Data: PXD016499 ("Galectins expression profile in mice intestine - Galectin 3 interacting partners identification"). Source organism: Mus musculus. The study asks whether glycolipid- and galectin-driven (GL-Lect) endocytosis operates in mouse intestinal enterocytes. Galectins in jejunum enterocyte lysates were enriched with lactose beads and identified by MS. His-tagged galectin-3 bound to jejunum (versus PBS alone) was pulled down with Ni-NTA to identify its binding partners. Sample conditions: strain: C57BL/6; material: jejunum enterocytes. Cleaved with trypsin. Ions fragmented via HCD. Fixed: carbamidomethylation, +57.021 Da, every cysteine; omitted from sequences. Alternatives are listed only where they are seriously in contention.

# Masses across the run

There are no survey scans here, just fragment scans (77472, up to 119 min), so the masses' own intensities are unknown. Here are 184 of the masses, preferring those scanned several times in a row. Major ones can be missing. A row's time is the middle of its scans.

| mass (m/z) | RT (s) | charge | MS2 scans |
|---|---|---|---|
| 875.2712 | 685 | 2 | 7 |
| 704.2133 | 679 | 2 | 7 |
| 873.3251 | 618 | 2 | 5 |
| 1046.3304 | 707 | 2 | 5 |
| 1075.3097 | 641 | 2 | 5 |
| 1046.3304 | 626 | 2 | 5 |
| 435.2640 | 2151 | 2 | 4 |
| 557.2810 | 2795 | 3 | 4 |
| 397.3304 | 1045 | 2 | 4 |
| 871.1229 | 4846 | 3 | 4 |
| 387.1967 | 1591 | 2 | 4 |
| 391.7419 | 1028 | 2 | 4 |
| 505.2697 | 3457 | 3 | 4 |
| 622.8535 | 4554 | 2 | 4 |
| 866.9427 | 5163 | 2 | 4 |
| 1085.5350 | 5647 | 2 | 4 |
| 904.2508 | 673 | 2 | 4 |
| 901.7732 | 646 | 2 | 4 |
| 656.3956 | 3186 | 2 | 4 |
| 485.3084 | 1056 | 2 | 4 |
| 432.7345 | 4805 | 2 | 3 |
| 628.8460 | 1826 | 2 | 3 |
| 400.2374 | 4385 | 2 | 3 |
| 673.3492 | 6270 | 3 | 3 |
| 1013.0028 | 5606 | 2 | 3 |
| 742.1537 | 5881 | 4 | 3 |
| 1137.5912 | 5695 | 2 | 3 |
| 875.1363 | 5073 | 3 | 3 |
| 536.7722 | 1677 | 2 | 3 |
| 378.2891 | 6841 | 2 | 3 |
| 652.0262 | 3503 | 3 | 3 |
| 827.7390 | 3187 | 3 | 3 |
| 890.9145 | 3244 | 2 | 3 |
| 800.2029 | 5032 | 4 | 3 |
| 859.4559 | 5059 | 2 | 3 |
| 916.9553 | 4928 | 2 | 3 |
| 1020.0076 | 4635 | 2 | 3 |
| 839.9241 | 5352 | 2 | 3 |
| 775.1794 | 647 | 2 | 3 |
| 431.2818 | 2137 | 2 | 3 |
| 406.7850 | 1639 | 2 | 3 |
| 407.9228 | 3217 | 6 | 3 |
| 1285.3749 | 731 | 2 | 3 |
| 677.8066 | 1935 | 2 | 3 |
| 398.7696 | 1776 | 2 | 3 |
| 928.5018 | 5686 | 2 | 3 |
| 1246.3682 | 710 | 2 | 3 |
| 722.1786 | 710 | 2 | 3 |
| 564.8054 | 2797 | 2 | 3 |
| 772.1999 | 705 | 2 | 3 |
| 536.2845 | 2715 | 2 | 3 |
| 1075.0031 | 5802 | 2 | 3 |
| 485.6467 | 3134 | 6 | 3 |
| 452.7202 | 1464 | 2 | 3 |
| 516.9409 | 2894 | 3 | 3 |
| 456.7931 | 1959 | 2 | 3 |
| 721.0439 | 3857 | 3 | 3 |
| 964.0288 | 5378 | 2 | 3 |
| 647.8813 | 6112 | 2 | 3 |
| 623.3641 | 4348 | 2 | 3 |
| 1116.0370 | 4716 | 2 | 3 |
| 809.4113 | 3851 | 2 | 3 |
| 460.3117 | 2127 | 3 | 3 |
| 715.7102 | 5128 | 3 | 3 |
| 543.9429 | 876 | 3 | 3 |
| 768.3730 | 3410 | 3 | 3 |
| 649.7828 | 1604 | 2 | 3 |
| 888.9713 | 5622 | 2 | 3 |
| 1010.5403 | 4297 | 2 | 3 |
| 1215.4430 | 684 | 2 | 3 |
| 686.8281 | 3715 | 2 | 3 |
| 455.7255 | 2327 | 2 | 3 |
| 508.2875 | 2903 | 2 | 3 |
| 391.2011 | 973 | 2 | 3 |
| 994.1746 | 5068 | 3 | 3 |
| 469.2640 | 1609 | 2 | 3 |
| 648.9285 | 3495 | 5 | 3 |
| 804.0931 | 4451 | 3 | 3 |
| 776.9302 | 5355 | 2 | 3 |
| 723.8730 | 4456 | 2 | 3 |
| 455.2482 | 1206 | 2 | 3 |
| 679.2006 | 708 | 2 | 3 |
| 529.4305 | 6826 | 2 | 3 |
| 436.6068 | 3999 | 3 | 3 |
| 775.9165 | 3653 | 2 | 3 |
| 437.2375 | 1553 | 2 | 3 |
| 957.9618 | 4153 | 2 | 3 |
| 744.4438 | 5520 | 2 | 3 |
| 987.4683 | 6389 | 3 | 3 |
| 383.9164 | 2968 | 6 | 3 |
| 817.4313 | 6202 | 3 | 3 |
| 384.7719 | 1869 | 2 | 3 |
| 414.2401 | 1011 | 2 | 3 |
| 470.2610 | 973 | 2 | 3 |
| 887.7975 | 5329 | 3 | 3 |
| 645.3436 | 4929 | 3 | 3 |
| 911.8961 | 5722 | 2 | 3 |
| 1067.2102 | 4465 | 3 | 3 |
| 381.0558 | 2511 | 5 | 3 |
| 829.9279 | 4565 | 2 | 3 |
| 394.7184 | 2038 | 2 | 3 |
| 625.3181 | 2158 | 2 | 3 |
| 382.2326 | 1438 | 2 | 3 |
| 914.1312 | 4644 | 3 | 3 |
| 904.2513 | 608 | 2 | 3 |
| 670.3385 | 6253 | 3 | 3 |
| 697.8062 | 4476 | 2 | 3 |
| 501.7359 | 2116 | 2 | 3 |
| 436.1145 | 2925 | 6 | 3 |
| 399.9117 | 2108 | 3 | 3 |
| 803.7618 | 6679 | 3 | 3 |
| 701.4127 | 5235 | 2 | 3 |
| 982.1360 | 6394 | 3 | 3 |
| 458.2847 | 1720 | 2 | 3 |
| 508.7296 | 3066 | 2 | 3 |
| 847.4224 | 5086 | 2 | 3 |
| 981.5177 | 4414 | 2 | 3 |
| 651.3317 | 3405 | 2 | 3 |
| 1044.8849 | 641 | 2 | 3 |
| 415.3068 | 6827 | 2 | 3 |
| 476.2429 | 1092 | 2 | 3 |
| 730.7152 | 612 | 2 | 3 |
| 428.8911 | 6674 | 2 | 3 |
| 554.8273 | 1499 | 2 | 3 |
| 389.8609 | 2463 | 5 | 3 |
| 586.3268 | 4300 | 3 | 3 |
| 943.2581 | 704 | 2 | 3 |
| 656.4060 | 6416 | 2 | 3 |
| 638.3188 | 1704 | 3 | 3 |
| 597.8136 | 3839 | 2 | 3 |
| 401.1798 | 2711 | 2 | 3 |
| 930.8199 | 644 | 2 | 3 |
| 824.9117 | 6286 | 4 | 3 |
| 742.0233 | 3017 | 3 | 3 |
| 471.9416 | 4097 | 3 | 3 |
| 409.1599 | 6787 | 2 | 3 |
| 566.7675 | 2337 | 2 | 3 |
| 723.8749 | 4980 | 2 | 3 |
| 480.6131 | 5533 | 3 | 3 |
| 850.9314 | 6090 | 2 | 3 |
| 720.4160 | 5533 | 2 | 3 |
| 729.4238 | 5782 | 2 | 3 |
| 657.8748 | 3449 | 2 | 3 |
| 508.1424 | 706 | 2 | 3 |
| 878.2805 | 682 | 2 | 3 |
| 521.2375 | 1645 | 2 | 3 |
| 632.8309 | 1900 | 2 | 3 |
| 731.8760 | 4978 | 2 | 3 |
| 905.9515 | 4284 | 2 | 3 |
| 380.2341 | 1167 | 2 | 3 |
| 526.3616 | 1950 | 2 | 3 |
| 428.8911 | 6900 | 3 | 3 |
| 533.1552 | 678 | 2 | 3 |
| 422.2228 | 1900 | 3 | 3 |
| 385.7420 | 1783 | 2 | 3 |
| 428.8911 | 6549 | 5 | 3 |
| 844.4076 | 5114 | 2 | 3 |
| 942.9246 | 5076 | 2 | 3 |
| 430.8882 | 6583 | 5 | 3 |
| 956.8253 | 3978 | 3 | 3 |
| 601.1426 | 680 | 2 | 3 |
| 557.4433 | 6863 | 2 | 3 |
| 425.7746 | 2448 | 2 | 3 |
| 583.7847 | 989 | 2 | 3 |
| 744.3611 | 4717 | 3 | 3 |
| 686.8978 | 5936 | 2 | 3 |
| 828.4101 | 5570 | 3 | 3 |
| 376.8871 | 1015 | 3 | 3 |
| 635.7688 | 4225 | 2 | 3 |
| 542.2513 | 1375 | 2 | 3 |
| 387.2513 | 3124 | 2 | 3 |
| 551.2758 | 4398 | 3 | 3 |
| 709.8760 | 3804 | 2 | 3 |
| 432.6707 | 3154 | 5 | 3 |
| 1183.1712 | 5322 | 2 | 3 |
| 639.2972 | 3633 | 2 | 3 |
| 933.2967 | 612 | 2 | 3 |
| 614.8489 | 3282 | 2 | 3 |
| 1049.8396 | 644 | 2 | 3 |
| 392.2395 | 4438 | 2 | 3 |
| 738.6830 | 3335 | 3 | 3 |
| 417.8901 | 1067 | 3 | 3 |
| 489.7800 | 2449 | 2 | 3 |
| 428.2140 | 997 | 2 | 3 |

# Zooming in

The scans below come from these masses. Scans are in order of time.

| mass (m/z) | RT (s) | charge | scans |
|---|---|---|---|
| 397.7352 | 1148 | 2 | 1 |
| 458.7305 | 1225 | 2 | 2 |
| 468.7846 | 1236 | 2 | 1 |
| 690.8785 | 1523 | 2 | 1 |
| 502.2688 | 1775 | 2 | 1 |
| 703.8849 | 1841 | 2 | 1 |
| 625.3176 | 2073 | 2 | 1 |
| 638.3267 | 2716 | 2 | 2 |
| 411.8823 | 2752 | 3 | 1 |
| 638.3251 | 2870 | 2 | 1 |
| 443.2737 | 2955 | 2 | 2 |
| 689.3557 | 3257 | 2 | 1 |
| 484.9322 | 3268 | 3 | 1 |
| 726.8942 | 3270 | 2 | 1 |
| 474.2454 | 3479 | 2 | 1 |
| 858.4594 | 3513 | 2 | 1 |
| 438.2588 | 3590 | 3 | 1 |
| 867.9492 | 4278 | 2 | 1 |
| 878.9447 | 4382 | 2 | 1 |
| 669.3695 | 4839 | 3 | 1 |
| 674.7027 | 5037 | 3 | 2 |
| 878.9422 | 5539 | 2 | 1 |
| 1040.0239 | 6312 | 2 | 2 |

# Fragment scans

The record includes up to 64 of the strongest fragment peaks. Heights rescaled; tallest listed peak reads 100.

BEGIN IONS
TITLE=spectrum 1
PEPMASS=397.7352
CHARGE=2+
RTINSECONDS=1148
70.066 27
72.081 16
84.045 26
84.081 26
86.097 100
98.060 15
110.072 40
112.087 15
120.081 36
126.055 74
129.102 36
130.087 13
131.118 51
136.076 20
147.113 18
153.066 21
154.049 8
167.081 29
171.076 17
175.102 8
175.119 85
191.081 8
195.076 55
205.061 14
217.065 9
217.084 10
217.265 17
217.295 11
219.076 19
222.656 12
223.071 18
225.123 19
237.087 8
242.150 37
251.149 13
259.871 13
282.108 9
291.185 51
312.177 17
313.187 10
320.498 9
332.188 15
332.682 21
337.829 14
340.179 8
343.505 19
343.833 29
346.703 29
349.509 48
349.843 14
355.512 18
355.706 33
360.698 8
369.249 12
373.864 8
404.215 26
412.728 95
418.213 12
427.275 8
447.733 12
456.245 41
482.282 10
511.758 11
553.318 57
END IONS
Peak identities: 175.119 -> y1, 312.177 -> y2, 482.282 -> y4, 553.318 -> y5, 242.150 -> b2, 313.187 -> b3, 332.682 -> y6-NH3(2+), 225.123 -> b2-NH3, 72.081 -> imm(V), 84.045 -> imm(Q-NH3), 86.097 -> imm(L/I), 110.072 -> imm(H), 112.087 -> imm(R-NH3)
Possible identities:
1. LQAAVHR | high, 85%

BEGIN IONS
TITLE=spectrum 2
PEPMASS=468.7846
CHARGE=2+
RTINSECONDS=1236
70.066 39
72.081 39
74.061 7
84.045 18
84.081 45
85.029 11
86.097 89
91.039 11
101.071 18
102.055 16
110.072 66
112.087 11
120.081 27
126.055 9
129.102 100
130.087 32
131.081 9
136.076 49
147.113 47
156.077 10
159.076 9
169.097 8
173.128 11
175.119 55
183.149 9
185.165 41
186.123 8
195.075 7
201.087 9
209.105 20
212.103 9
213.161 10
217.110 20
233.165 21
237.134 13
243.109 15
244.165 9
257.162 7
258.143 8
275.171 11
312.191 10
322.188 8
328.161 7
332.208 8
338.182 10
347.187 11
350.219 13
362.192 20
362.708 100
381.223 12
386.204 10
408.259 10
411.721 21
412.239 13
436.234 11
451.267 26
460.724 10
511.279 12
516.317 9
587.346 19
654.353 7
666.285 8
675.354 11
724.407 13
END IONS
Peak identities: 147.113 -> y1, 275.171 -> y2, 516.317 -> y4, 587.346 -> y5, 724.407 -> y6, 362.708 -> y6(2+), 412.239 -> y7(2+), 213.161 -> b2, 350.219 -> b3, 129.102 -> y1-H2O, 130.087 -> y1-NH3, 257.162 -> y2-H2O, 258.143 -> y2-NH3, 386.204 -> y3-NH3, 332.208 -> b3-H2O, 185.165 -> a2, 322.188 -> internal HAI, 72.081 -> imm(V), 84.045 -> imm(Q-NH3), 84.081 -> imm(K-NH3), 86.097 -> imm(L/I), 101.071 -> imm(Q), 110.072 -> imm(H)
Possible identities:
1. LVHAIQQK | very high, 99%

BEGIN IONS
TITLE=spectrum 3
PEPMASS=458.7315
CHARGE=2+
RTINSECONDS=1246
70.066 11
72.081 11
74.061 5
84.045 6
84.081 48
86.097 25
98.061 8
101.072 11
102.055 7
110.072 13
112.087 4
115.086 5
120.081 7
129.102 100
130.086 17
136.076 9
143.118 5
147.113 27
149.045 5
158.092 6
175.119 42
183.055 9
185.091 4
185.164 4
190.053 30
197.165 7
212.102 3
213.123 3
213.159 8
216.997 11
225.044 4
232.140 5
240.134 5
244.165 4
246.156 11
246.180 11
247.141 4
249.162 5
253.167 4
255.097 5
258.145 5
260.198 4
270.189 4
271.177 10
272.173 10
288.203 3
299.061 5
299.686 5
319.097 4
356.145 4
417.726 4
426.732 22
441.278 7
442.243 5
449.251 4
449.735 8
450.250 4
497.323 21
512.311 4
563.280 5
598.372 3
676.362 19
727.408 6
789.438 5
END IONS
Peak identities: 175.119 -> y1, 272.173 -> y2, 497.323 -> y4, 249.162 -> y4(2+), 598.372 -> y5, 299.686 -> y5(2+), 727.408 -> y6, 190.053 -> b1, 319.097 -> b2, 158.092 -> y1-NH3, 255.097 -> b2-CH4SO, 356.145 -> b3-CH4SO, 426.732 -> precursor-CH4SO(2+), 70.066 -> imm(P), 74.061 -> imm(T), 84.045 -> imm(E-H2O), 84.081 -> imm(K-NH3), 102.055 -> imm(E), 112.087 -> imm(R-NH3)
Possible identities:
1. (ac)-M(ox)ETPKPR | very high, 99%

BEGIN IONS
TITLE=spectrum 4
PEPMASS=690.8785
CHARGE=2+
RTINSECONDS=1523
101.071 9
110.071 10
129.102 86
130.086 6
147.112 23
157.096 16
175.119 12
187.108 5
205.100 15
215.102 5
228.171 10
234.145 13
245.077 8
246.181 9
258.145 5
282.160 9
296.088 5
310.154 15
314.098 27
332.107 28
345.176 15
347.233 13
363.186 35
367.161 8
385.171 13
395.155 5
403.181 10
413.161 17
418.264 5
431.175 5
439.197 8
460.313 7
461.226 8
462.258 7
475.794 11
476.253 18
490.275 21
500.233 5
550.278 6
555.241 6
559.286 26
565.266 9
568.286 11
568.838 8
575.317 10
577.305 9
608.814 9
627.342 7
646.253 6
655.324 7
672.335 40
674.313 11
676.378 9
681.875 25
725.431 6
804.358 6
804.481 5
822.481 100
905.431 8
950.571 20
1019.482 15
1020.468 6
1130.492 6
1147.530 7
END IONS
Peak identities: 147.112 -> y1, 246.181 -> y2, 347.233 -> y3, 460.313 -> y4, 725.431 -> y7, 822.481 -> y8, 950.571 -> y9, 475.794 -> y9(2+), 568.838 -> y11(2+), 245.077 -> b2, 332.107 -> b3, 431.175 -> b4, 461.226 -> b9(2+), 568.286 -> b11(2+), 129.102 -> y1-H2O, 130.086 -> y1-NH3, 228.171 -> y2-H2O, 804.481 -> y8-H2O, 314.098 -> b3-H2O, 413.161 -> b4-H2O, 559.286 -> b11-H2O(2+), 608.814 -> b12-H2O(2+), 403.181 -> a4, 681.875 -> precursor-H2O(2+), 187.108 -> internal SV, 577.305 -> internal PGAHLT, 110.071 -> imm(H)
Possible identities:
1. EDSVKPGAHLTVK | very high, 99%

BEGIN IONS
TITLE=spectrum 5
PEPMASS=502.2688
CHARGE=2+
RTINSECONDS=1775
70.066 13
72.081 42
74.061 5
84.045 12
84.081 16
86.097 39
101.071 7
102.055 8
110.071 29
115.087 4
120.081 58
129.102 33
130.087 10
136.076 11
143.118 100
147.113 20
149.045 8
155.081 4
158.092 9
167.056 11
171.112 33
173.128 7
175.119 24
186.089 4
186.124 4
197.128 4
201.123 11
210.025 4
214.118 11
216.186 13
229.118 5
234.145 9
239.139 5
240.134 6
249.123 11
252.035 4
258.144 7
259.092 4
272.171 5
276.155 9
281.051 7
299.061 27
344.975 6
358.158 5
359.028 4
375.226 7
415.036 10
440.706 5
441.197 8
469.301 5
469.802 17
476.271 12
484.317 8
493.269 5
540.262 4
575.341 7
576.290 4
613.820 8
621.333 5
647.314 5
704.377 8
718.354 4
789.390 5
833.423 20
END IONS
Peak identities: 147.113 -> y1, 276.155 -> y2, 375.226 -> y3, 476.271 -> y4, 575.341 -> y5, 704.377 -> y6, 833.423 -> y7, 171.112 -> b2, 129.102 -> y1-H2O, 130.087 -> y1-NH3, 258.144 -> y2-H2O, 143.118 -> a2, 358.158 -> internal VEE, 72.081 -> imm(V), 74.061 -> imm(T), 84.045 -> imm(E-H2O), 84.081 -> imm(K-NH3), 102.055 -> imm(E)
Possible identities:
1. AVEEVTVEK | very high, 99%

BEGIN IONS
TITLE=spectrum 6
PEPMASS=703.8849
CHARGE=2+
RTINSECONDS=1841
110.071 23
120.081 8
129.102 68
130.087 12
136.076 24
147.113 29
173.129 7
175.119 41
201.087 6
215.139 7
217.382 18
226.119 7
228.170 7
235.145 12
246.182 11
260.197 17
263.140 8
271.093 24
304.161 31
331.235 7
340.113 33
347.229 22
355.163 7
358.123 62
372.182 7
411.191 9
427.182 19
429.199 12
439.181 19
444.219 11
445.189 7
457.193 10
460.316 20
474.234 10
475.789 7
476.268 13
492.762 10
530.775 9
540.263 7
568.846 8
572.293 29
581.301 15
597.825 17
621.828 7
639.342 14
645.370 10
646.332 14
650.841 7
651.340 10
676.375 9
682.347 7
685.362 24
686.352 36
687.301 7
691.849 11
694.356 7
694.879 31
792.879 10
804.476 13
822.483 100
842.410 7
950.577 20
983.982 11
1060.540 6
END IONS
Compared with scan 4, the neutral mass is about 26.01 Da heavier. The peaks in common include that scan's y1, y2, y3, y4, y8, y9, y9(2+) and y11(2+). Moved by the same mass, divided by the ion's charge: scan 4's b2 to 271.093, b3 to 358.123, b4 to 457.193, b9(2+) to 474.234, b11(2+) to 581.301.
Peak identities: 147.113 -> y1, 246.182 -> y2, 347.229 -> y3, 460.316 -> y4, 822.483 -> y8, 950.577 -> y9, 475.789 -> y9(2+), 568.846 -> y11(2+), 271.093 -> b2, 358.123 -> b3, 457.193 -> b4, 682.347 -> b6, 474.234 -> b9(2+), 1060.540 -> b10, 530.775 -> b10(2+), 581.301 -> b11(2+), 129.102 -> y1-H2O, 130.087 -> y1-NH3, 228.170 -> y2-H2O, 804.476 -> y8-H2O, 340.113 -> b3-H2O, 439.181 -> b4-H2O, 572.293 -> b11-H2O(2+), 621.828 -> b12-H2O(2+), 429.199 -> a4, 694.879 -> precursor-H2O(2+), 215.139 -> internal LT, 226.119 -> internal PGA, 110.071 -> imm(H)
Possible identities:
1. (+26)-EDSVKPGAHLTVK | high, 85%

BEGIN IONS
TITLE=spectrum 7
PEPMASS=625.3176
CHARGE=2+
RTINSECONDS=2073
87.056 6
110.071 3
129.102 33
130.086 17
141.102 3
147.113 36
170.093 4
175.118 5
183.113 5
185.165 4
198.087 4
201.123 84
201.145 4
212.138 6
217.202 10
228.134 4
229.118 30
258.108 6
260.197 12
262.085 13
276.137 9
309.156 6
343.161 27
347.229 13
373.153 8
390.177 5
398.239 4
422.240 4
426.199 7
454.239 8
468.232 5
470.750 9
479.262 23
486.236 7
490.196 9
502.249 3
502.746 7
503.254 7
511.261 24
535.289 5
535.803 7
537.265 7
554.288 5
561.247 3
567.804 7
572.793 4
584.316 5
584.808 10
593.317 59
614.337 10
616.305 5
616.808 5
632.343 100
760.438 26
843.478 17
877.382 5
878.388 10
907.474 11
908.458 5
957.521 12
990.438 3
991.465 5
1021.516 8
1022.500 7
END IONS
Peak identities: 147.113 -> y1, 260.197 -> y2, 347.229 -> y3, 535.289 -> y5, 632.343 -> y6, 760.438 -> y7, 907.474 -> y8, 454.239 -> y8(2+), 1021.516 -> y9, 511.261 -> y9(2+), 567.804 -> y10(2+), 229.118 -> b2, 343.161 -> b3, 490.196 -> b4, 990.438 -> b9, 129.102 -> y1-H2O, 130.086 -> y1-NH3, 614.337 -> y6-H2O, 843.478 -> y8-CH4SO, 422.240 -> y8-CH4SO(2+), 957.521 -> y9-CH4SO, 479.262 -> y9-CH4SO(2+), 502.746 -> y9-NH3(2+), 535.803 -> y10-CH4SO(2+), 426.199 -> b4-CH4SO, 201.123 -> a2, 593.317 -> precursor-CH4SO(2+), 616.305 -> precursor-H2O(2+), 616.808 -> precursor-NH3(2+), 228.134 -> internal LN, 262.085 -> internal NM(ox), 276.137 -> internal M(ox)K, 373.153 -> internal PGMS, 486.236 -> internal PGMSL, 87.056 -> imm(N)
Possible identities:
1. DLNM(ox)KPGMSLK | very high, 99%

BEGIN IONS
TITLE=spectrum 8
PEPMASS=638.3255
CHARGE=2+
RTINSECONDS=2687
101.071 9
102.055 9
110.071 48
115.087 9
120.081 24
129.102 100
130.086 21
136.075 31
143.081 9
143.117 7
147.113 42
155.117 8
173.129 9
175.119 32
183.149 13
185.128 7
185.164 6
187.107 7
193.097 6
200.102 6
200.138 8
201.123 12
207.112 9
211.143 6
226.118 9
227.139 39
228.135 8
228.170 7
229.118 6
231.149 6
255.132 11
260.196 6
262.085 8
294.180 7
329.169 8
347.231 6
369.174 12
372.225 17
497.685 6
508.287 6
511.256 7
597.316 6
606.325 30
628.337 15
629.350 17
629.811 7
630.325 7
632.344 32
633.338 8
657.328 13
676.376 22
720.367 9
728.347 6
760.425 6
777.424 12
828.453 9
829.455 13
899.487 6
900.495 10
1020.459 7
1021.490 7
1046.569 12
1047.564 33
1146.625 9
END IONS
Against scan 7, the neutral mass is about 26.02 Da heavier. Recurring here: that scan's y1, y2, y3, y6, y7 and y9(2+). Shifted by that mass: scan 7's b2 to 255.132, b3 to 369.174.
Peak identities: 147.113 -> y1, 260.196 -> y2, 347.231 -> y3, 632.344 -> y6, 760.425 -> y7, 511.256 -> y9(2+), 255.132 -> b2, 369.174 -> b3, 129.102 -> y1-H2O, 130.086 -> y1-NH3, 227.139 -> a2, 606.325 -> precursor-CH4SO(2+), 629.811 -> precursor-NH3(2+)
Possible identities:
1. (+26)-DLNM(ox)KPGMSLK | moderate, 80%

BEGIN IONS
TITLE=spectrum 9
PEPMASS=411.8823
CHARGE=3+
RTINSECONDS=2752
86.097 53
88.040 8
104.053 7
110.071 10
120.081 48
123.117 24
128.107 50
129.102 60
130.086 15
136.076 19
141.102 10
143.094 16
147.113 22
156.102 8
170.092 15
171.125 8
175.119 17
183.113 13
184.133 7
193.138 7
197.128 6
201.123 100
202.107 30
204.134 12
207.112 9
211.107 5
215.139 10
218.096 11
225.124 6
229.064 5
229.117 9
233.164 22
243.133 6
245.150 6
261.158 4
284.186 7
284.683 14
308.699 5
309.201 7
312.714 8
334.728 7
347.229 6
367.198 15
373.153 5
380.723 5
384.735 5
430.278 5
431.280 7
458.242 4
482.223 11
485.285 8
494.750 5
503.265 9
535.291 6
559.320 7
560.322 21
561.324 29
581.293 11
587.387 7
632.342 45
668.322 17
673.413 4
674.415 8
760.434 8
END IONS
Relative to scan 7, this peptide measures about 16.00 Da lighter. Shared peaks include that scan's b2, y1, y3, y5, y6 and y7. Moved by the same mass, divided by the ion's charge: scan 7's y9(2+) to 503.265.
Peak identities: 147.113 -> y1, 347.229 -> y3, 535.291 -> y5, 632.342 -> y6, 760.434 -> y7, 380.723 -> y7(2+), 503.265 -> y9(2+), 229.117 -> b2, 129.102 -> y1-H2O, 130.086 -> y1-NH3, 494.750 -> y9-NH3(2+), 211.107 -> b2-H2O, 88.040 -> a1, 201.123 -> a2, 373.153 -> internal PGMS, 86.097 -> imm(L/I), 104.053 -> imm(M)
Possible identities:
1. DLNMKPGMSLK | very high, 99%

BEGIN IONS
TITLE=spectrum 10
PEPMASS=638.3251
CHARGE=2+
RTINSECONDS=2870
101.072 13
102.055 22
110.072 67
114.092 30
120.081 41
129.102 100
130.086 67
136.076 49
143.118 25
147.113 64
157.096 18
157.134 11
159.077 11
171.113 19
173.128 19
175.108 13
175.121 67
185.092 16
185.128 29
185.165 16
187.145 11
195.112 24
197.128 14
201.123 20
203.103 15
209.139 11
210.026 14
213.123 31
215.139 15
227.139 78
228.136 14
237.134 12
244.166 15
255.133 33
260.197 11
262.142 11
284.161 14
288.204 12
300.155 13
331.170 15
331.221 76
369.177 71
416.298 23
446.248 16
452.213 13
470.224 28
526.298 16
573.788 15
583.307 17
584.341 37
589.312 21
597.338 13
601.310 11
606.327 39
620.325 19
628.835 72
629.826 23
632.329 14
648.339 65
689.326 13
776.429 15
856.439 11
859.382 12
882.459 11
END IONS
Compared with scan 7, the neutral mass is about 26.02 Da heavier. Shared peaks include scan 7's y1 and y2. Shifted by that mass: that scan's b2 to 255.133, b3 to 369.177.
Peak identities: 147.113 -> y1, 260.197 -> y2, 648.339 -> y6, 776.429 -> y7, 255.133 -> b2, 369.177 -> b3, 129.102 -> y1-H2O, 130.086 -> y1-NH3, 584.341 -> y6-CH4SO, 227.139 -> a2, 606.327 -> precursor-CH4SO(2+)
Possible identities:
1. (+26)-DLNMKPGM(ox)SLK | moderate, 65%
2. (+26)-DLNMKP(ox)GMSLK | very low, 20%
These differ only in where the modification sits.

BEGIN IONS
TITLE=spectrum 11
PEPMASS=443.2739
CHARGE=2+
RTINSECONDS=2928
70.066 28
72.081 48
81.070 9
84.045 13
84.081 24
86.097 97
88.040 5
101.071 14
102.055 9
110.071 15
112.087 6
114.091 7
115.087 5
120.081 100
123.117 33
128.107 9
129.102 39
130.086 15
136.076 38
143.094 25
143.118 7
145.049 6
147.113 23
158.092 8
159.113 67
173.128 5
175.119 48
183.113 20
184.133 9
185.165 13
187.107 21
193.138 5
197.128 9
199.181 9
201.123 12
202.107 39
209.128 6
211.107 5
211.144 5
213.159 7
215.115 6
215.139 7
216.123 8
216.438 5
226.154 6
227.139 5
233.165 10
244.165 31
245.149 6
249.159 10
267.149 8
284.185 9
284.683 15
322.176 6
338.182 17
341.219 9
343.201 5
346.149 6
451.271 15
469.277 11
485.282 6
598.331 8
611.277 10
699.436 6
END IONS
Peak identities: 147.113 -> y1, 244.165 -> y2, 699.436 -> y6, 187.107 -> b2, 129.102 -> y1-H2O, 130.086 -> y1-NH3, 226.154 -> y2-H2O, 227.139 -> y2-NH3, 341.219 -> y6-H2O(2+), 159.113 -> a2, 70.066 -> imm(P), 72.081 -> imm(V), 84.045 -> imm(Q-NH3), 84.081 -> imm(K-NH3), 86.097 -> imm(L/I), 101.071 -> imm(Q)
Possible identities:
1. SVQITLPK | low, 55%

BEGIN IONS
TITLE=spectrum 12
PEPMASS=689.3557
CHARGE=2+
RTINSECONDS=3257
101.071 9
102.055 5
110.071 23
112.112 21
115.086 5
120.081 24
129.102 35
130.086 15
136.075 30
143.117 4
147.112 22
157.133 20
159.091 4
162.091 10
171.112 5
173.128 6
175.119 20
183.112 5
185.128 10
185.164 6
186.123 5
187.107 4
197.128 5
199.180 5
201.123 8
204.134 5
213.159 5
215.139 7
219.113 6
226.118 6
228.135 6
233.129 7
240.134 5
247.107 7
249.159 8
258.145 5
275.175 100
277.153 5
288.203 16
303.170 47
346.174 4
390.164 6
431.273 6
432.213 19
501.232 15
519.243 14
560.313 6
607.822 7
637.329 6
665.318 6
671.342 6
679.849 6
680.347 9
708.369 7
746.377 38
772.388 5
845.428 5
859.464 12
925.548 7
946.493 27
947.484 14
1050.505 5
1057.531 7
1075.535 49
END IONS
Peak identities: 147.112 -> y1, 431.273 -> y3, 560.313 -> y4, 746.377 -> y6, 859.464 -> y7, 946.493 -> y8, 1075.535 -> y9, 303.170 -> b2, 432.213 -> b3, 519.243 -> b4, 129.102 -> y1-H2O, 130.086 -> y1-NH3, 1057.531 -> y9-H2O, 501.232 -> b4-H2O, 671.342 -> b6-H2O, 162.091 -> a1, 275.175 -> a2, 680.347 -> precursor-H2O(2+), 143.117 -> internal LG-CO, 171.112 -> internal LG, 173.128 -> internal SL-CO, 183.112 -> internal SL-H2O, 201.123 -> internal SL, 240.134 -> internal SLG-H2O, 258.145 -> internal SLG, 101.071 -> imm(Q), 102.055 -> imm(E), 136.075 -> imm(Y)
Possible identities:
1. (+26)-YLESLGEEQRK | low, 60%

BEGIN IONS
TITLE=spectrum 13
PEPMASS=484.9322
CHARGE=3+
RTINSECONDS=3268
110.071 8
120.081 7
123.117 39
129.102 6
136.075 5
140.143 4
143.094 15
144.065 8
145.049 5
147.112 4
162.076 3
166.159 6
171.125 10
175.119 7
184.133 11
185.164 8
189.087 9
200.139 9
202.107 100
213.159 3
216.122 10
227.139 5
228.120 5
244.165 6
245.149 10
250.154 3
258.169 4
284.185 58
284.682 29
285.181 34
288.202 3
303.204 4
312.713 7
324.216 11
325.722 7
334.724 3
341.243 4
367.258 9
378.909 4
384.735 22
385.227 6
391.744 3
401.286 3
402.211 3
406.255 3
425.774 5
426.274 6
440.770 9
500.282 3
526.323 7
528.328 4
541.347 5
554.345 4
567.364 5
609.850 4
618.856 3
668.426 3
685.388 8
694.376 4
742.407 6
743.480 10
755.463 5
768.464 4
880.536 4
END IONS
Peak identities: 175.119 -> y1, 288.202 -> y2, 401.286 -> y3, 743.480 -> y7, 880.536 -> y8, 440.770 -> y8(2+), 618.856 -> y11(2+), 334.724 -> y6-H2O(2+), 609.850 -> y11-H2O(2+), 189.087 -> a2, 110.071 -> imm(H)
Possible identities:
1. DTENIHGATLLLR | high, 90%

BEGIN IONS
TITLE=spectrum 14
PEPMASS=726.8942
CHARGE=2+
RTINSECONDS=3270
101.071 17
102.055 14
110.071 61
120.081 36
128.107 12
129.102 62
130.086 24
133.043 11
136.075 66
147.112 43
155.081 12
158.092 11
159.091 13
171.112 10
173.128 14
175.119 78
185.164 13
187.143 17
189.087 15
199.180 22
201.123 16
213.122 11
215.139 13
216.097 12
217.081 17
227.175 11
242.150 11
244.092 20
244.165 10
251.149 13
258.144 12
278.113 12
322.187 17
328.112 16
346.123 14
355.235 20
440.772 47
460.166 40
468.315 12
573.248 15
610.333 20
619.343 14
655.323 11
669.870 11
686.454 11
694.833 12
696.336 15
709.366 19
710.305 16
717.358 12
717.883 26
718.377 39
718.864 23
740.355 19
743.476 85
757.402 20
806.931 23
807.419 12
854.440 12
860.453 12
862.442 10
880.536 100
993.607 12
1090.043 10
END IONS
Same neutral mass as scan 13, at another charge and at about the same time. The peaks in common include that scan's y1, y7, y8 and y8(2+).
Peak identities: 175.119 -> y1, 686.454 -> y6, 743.476 -> y7, 880.536 -> y8, 440.772 -> y8(2+), 993.607 -> y9, 217.081 -> b2, 346.123 -> b3, 460.166 -> b4, 573.248 -> b5, 710.305 -> b6, 158.092 -> y1-NH3, 328.112 -> b3-H2O, 189.087 -> a2, 717.883 -> precursor-H2O(2+), 718.377 -> precursor-NH3(2+), 187.143 -> internal TL-CO, 199.180 -> internal LL-CO, 215.139 -> internal TL, 216.097 -> internal EN-CO, 227.175 -> internal LL, 244.092 -> internal EN, 251.149 -> internal IH, 102.055 -> imm(E), 110.071 -> imm(H)
Possible identities:
1. DTENIHGATLLLR | very high, 99%

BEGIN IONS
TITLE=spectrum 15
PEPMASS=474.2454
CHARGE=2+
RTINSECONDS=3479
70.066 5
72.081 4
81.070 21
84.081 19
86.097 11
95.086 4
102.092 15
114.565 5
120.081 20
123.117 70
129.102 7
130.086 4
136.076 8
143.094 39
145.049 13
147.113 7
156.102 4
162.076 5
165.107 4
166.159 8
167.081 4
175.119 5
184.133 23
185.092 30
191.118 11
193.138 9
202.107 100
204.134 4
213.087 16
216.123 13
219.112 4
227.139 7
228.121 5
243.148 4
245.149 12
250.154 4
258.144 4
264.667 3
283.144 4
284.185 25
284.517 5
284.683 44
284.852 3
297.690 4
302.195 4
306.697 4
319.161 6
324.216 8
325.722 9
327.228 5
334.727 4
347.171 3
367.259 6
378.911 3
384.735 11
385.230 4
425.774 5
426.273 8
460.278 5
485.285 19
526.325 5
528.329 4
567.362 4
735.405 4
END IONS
Peak identities: 147.113 -> y1, 460.278 -> y4, 735.405 -> y6, 213.087 -> b2, 129.102 -> y1-H2O, 130.086 -> y1-NH3, 258.144 -> y2-H2O, 185.092 -> a2, 84.081 -> imm(K-NH3), 86.097 -> imm(L/I), 120.081 -> imm(F)
Possible identities:
1. (+26)-DAFQALEK | very low, 30%

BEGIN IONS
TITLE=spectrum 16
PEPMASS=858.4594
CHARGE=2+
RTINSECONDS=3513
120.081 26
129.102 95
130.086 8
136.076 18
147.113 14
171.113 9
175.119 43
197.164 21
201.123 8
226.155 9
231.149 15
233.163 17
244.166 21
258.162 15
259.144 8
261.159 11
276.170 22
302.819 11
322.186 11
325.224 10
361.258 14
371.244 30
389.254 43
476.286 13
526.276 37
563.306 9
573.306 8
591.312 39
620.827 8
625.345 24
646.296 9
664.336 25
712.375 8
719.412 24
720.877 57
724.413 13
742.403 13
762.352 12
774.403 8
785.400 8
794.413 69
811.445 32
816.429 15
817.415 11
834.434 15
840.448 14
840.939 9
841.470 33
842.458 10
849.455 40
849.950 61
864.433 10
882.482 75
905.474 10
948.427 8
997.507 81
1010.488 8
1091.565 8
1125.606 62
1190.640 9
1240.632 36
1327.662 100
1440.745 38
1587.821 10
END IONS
Peak identities: 175.119 -> y1, 322.186 -> y2, 526.276 -> y4, 625.345 -> y5, 724.413 -> y6, 811.445 -> y7, 882.482 -> y8, 997.507 -> y9, 1125.606 -> y10, 563.306 -> y10(2+), 1240.632 -> y11, 1327.662 -> y12, 664.336 -> y12(2+), 1440.745 -> y13, 720.877 -> y13(2+), 1587.821 -> y14, 794.413 -> y14(2+), 276.170 -> b2, 389.254 -> b3, 476.286 -> b4, 591.312 -> b5, 719.412 -> b6, 834.434 -> b7, 905.474 -> b8, 1091.565 -> b10, 1190.640 -> b11, 785.400 -> y14-H2O(2+), 258.162 -> b2-H2O, 259.144 -> b2-NH3, 371.244 -> b3-H2O, 573.306 -> b5-H2O, 816.429 -> b7-H2O, 817.415 -> b7-NH3, 361.258 -> a3, 849.455 -> precursor-H2O(2+), 849.950 -> precursor-NH3(2+), 201.123 -> internal IS, 233.163 -> internal FI-CO, 261.159 -> internal FI, 120.081 -> imm(F)
Possible identities:
1. KFISDKDASVVGFFR | very high, 99%

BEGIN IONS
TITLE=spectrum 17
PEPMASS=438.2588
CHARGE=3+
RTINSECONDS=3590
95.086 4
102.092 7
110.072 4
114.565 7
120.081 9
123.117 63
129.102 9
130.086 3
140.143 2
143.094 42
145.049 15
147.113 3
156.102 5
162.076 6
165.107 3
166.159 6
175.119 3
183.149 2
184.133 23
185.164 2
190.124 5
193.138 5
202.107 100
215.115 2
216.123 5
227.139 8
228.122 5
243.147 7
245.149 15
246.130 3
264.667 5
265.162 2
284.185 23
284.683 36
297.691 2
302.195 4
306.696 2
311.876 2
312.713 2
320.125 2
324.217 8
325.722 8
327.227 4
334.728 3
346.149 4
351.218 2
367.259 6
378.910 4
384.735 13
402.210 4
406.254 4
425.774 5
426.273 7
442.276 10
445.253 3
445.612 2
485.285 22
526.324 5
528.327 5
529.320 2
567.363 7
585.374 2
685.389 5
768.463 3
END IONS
Peak identities: 147.113 -> y1, 129.102 -> y1-H2O, 130.086 -> y1-NH3, 110.072 -> imm(H), 120.081 -> imm(F)
Possible identities:
1. KVLDLLHEAFK | low, 50%

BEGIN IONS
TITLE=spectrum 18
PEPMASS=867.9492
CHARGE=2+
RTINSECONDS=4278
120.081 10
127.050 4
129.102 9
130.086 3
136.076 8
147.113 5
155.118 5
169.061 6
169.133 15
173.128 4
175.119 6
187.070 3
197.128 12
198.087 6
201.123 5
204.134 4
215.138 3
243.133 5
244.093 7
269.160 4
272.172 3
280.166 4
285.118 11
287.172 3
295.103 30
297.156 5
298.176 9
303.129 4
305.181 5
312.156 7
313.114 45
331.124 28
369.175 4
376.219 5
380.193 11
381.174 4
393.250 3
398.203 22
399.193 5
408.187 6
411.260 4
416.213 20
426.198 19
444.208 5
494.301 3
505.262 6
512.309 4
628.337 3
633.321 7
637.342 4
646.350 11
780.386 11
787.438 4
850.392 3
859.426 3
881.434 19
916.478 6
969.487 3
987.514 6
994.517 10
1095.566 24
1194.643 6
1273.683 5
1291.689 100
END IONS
Peak identities: 147.113 -> y1, 204.134 -> y2, 305.181 -> y3, 376.219 -> y4, 505.262 -> y5, 633.321 -> y6, 780.386 -> y7, 881.434 -> y8, 994.517 -> y9, 1095.566 -> y10, 1194.643 -> y11, 1291.689 -> y12, 646.350 -> y12(2+), 187.070 -> b2, 244.093 -> b3, 331.124 -> b4, 444.208 -> b5, 129.102 -> y1-H2O, 130.086 -> y1-NH3, 287.172 -> y3-H2O, 1273.683 -> y12-H2O, 637.342 -> y12-H2O(2+), 169.061 -> b2-H2O, 313.114 -> b4-H2O, 426.198 -> b5-H2O, 303.129 -> a4, 416.213 -> a5, 169.133 -> internal PV-CO, 173.128 -> internal SI-CO, 197.128 -> internal PV, 201.123 -> internal SI, 215.138 -> internal TL, 280.166 -> internal SIP-H2O, 298.176 -> internal SIP, 411.260 -> internal IPVT, 512.309 -> internal PVTLT, 120.081 -> imm(F)
Possible identities:
1. EGGSIPVTLTFQEATGK | very high, 99%

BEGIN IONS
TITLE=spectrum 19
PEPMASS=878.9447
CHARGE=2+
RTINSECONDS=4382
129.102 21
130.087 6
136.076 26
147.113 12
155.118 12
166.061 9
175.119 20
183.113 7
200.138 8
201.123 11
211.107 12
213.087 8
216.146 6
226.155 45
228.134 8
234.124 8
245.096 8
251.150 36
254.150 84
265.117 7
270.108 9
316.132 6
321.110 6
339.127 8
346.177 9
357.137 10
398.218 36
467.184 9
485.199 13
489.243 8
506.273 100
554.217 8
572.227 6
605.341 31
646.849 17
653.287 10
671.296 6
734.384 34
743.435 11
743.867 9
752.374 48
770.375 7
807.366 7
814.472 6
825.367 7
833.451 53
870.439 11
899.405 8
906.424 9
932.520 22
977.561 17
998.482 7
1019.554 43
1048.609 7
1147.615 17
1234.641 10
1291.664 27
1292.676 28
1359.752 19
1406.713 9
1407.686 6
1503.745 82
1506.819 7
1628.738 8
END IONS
Peak identities: 175.119 -> y1, 506.273 -> y4, 605.341 -> y5, 734.384 -> y6, 833.451 -> y7, 932.520 -> y8, 1019.554 -> y9, 1147.615 -> y10, 1234.641 -> y11, 1291.664 -> y12, 1503.745 -> y14, 752.374 -> y14(2+), 254.150 -> b2, 825.367 -> b8, 489.243 -> y4-NH3, 743.867 -> y14-NH3(2+), 807.366 -> b8-H2O, 906.424 -> b9-H2O, 226.155 -> a2, 870.439 -> precursor-NH3(2+), 213.087 -> internal PD, 270.108 -> internal PDG, 485.199 -> internal PDGSQ, 572.227 -> internal PDGSQS, 136.076 -> imm(Y), 1292.676 -> y12 iso1
Possible identities:
1. (+26)-INPDGSQSVVEVPYAR | moderate, 75%

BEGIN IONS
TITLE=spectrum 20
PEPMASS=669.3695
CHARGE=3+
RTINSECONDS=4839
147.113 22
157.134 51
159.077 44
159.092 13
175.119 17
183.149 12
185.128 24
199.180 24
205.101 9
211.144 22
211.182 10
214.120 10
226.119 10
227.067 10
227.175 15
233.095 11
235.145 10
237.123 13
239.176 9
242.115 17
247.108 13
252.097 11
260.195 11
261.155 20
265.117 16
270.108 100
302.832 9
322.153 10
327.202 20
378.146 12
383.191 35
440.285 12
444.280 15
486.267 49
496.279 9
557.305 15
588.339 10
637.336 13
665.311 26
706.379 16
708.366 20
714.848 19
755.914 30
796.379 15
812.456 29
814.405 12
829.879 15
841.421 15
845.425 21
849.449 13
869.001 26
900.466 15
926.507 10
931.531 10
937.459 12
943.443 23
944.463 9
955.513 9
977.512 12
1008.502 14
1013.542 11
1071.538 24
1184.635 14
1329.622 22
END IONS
Peak identities: 147.113 -> y1, 261.155 -> y2, 486.267 -> y4, 557.305 -> y5, 814.405 -> y7, 943.443 -> y8, 1071.538 -> y9, 1184.635 -> y10, 706.379 -> y12(2+), 755.914 -> y13(2+), 812.456 -> y14(2+), 869.001 -> y15(2+), 270.108 -> b2, 383.191 -> b3, 496.279 -> b4, 252.097 -> b2-H2O, 588.339 -> b10-NH3(2+), 242.115 -> a2, 327.202 -> internal IVN, 440.285 -> internal LIVN
Possible identities:
1. (+26)-DQLIVNLLKEEQAPQNK | high, 85%

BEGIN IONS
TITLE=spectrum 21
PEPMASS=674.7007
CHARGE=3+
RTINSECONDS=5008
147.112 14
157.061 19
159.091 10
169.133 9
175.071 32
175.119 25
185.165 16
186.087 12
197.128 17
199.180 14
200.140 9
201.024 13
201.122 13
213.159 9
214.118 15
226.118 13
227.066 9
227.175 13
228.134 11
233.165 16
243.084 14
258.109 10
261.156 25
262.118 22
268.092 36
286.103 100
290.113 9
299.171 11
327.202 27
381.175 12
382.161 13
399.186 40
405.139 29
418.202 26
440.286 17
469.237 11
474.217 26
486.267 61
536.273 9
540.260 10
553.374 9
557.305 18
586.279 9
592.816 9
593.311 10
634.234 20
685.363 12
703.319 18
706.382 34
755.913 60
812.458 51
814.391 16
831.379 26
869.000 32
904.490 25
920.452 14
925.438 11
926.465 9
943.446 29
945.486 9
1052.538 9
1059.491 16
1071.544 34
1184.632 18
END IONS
Compared with scan 20, the neutral mass is about 15.99 Da heavier. Shared peaks include that scan's y5, y8, y9, y10, y12(2+), y13(2+), y14(2+) and y15(2+). Shifted by that mass: that scan's b2 to 286.103, b3 to 399.186.
Peak identities: 147.112 -> y1, 261.156 -> y2, 486.267 -> y4, 557.305 -> y5, 685.363 -> y6, 943.446 -> y8, 1071.544 -> y9, 536.273 -> y9(2+), 1184.632 -> y10, 592.816 -> y10(2+), 706.382 -> y12(2+), 755.913 -> y13(2+), 812.458 -> y14(2+), 869.000 -> y15(2+), 286.103 -> b2, 399.186 -> b3, 469.237 -> y4-NH3, 925.438 -> y8-H2O, 268.092 -> b2-H2O, 381.175 -> b3-H2O, 382.161 -> b3-NH3, 258.109 -> a2, 185.165 -> internal IV-CO, 199.180 -> internal LI-CO, 200.140 -> internal NL-CO, 213.159 -> internal IV, 214.118 -> internal VN, 226.118 -> internal PQ, 227.175 -> internal LI, 228.134 -> internal NL, 327.202 -> internal IVN, 440.286 -> internal LIVN
Possible identities:
1. (ac)-DQLIVNLLKEEQAPQNK | moderate, 80%

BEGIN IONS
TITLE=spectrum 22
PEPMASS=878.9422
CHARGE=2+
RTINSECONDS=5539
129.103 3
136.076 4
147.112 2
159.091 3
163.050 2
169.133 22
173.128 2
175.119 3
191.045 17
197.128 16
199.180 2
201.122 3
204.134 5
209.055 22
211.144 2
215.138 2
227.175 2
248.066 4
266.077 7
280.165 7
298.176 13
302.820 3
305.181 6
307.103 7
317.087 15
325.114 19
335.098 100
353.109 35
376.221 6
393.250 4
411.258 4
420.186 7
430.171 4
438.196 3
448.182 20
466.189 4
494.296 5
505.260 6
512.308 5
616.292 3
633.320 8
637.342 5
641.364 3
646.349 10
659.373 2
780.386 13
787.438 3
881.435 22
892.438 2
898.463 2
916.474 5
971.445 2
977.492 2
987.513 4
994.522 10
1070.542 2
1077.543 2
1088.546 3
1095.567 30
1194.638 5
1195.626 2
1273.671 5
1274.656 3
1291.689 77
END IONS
Against scan 18, this peptide measures about 21.99 Da heavier. Recurring here: scan 18's y6, y7, y8, y9, y10, y11, y12 and y12(2+). Moved by the same mass: scan 18's b2 to 209.055, b3 to 266.077, b4 to 353.109, b5 to 466.189.
Peak identities: 147.112 -> y1, 204.134 -> y2, 305.181 -> y3, 376.221 -> y4, 505.260 -> y5, 633.320 -> y6, 780.386 -> y7, 881.435 -> y8, 994.522 -> y9, 1095.567 -> y10, 1194.638 -> y11, 1291.689 -> y12, 646.349 -> y12(2+), 209.055 -> b2, 266.077 -> b3, 353.109 -> b4, 466.189 -> b5, 977.492 -> b10, 129.103 -> y1-H2O, 616.292 -> y6-NH3, 1077.543 -> y10-H2O, 1273.671 -> y12-H2O, 1274.656 -> y12-NH3, 637.342 -> y12-H2O(2+), 191.045 -> b2-H2O, 248.066 -> b3-H2O, 335.098 -> b4-H2O, 448.182 -> b5-H2O, 325.114 -> a4, 438.196 -> a5, 169.133 -> internal PV-CO, 173.128 -> internal SI-CO, 197.128 -> internal PV, 201.122 -> internal SI, 211.144 -> internal IP, 215.138 -> internal TL, 280.165 -> internal SIP-H2O, 298.176 -> internal SIP, 411.258 -> internal IPVT, 512.308 -> internal PVTLT, 659.373 -> internal PVTLTF
Possible identities:
1. EGGSIPVTLTFQEATGK and a sodium ion in place of a proton (+21.982 Da), position not fixed by the fragments | high, 90%

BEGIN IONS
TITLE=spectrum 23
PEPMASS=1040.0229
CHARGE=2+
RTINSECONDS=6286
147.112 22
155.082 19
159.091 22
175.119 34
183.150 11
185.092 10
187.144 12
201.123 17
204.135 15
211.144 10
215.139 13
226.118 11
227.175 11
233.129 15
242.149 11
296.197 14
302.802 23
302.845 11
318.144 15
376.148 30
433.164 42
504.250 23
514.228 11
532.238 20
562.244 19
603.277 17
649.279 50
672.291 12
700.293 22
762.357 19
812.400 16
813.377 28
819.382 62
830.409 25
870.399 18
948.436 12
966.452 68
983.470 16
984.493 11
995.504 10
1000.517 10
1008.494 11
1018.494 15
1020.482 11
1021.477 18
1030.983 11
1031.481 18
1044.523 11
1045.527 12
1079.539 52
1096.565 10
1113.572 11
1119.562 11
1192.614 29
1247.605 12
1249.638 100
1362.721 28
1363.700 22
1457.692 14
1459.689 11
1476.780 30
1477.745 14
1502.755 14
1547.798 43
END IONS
Peak identities: 147.112 -> y1, 204.135 -> y2, 562.244 -> y5, 649.279 -> y6, 762.357 -> y7, 819.382 -> y8, 966.452 -> y9, 1079.539 -> y10, 1192.614 -> y11, 1249.638 -> y12, 1362.721 -> y13, 1476.780 -> y14, 1547.798 -> y15, 155.082 -> b2, 318.144 -> b3, 433.164 -> b4, 532.238 -> b5, 603.277 -> b6, 830.409 -> b8, 1000.517 -> b10, 1113.572 -> b11, 948.436 -> y9-H2O, 514.228 -> b5-H2O, 700.293 -> b7-NH3, 812.400 -> b8-H2O, 813.377 -> b8-NH3, 870.399 -> b9-NH3, 983.470 -> b10-NH3, 1096.565 -> b11-NH3, 201.123 -> internal LS, 227.175 -> internal LL, 376.148 -> internal PYD
Possible identities:
1. GPYDVANLGLLFGLSENDGK | very high, 99%

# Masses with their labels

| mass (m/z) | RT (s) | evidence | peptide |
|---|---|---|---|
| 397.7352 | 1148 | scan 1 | LQAAVHR |
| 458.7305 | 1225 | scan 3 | (ac)-M(ox)ETPKPR |
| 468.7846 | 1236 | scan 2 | LVHAIQQK |
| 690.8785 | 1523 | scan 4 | EDSVKPGAHLTVK |
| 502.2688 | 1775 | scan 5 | AVEEVTVEK |
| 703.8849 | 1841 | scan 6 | (+26)-EDSVKPGAHLTVK |
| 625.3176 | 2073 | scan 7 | DLNM(ox)KPGMSLK |
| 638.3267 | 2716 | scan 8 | (+26)-DLNM(ox)KPGMSLK (uncertain) |
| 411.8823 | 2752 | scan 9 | DLNMKPGMSLK |
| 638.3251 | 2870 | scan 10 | (+26)-DLNMKPGM(ox)SLK (uncertain) |
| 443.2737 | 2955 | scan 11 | SVQITLPK (uncertain) |
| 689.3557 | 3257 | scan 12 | (+26)-YLESLGEEQRK (uncertain) |
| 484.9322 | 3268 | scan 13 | DTENIHGATLLLR |
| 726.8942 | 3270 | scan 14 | DTENIHGATLLLR |
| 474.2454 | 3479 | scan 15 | (+26)-DAFQALEK (only a guess) |
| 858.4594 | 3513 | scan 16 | KFISDKDASVVGFFR |
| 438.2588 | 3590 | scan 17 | KVLDLLHEAFK (uncertain) |
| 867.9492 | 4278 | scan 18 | EGGSIPVTLTFQEATGK |
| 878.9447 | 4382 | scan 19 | (+26)-INPDGSQSVVEVPYAR (uncertain) |
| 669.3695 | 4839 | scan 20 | (+26)-DQLIVNLLKEEQAPQNK |
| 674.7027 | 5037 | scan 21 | (ac)-DQLIVNLLKEEQAPQNK (uncertain) |
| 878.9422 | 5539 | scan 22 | EGGSIPVTLTFQEATGK with a sodium ion in place of a proton (+21.982 Da) (unlocalised) |
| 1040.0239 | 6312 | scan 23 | GPYDVANLGLLFGLSENDGK |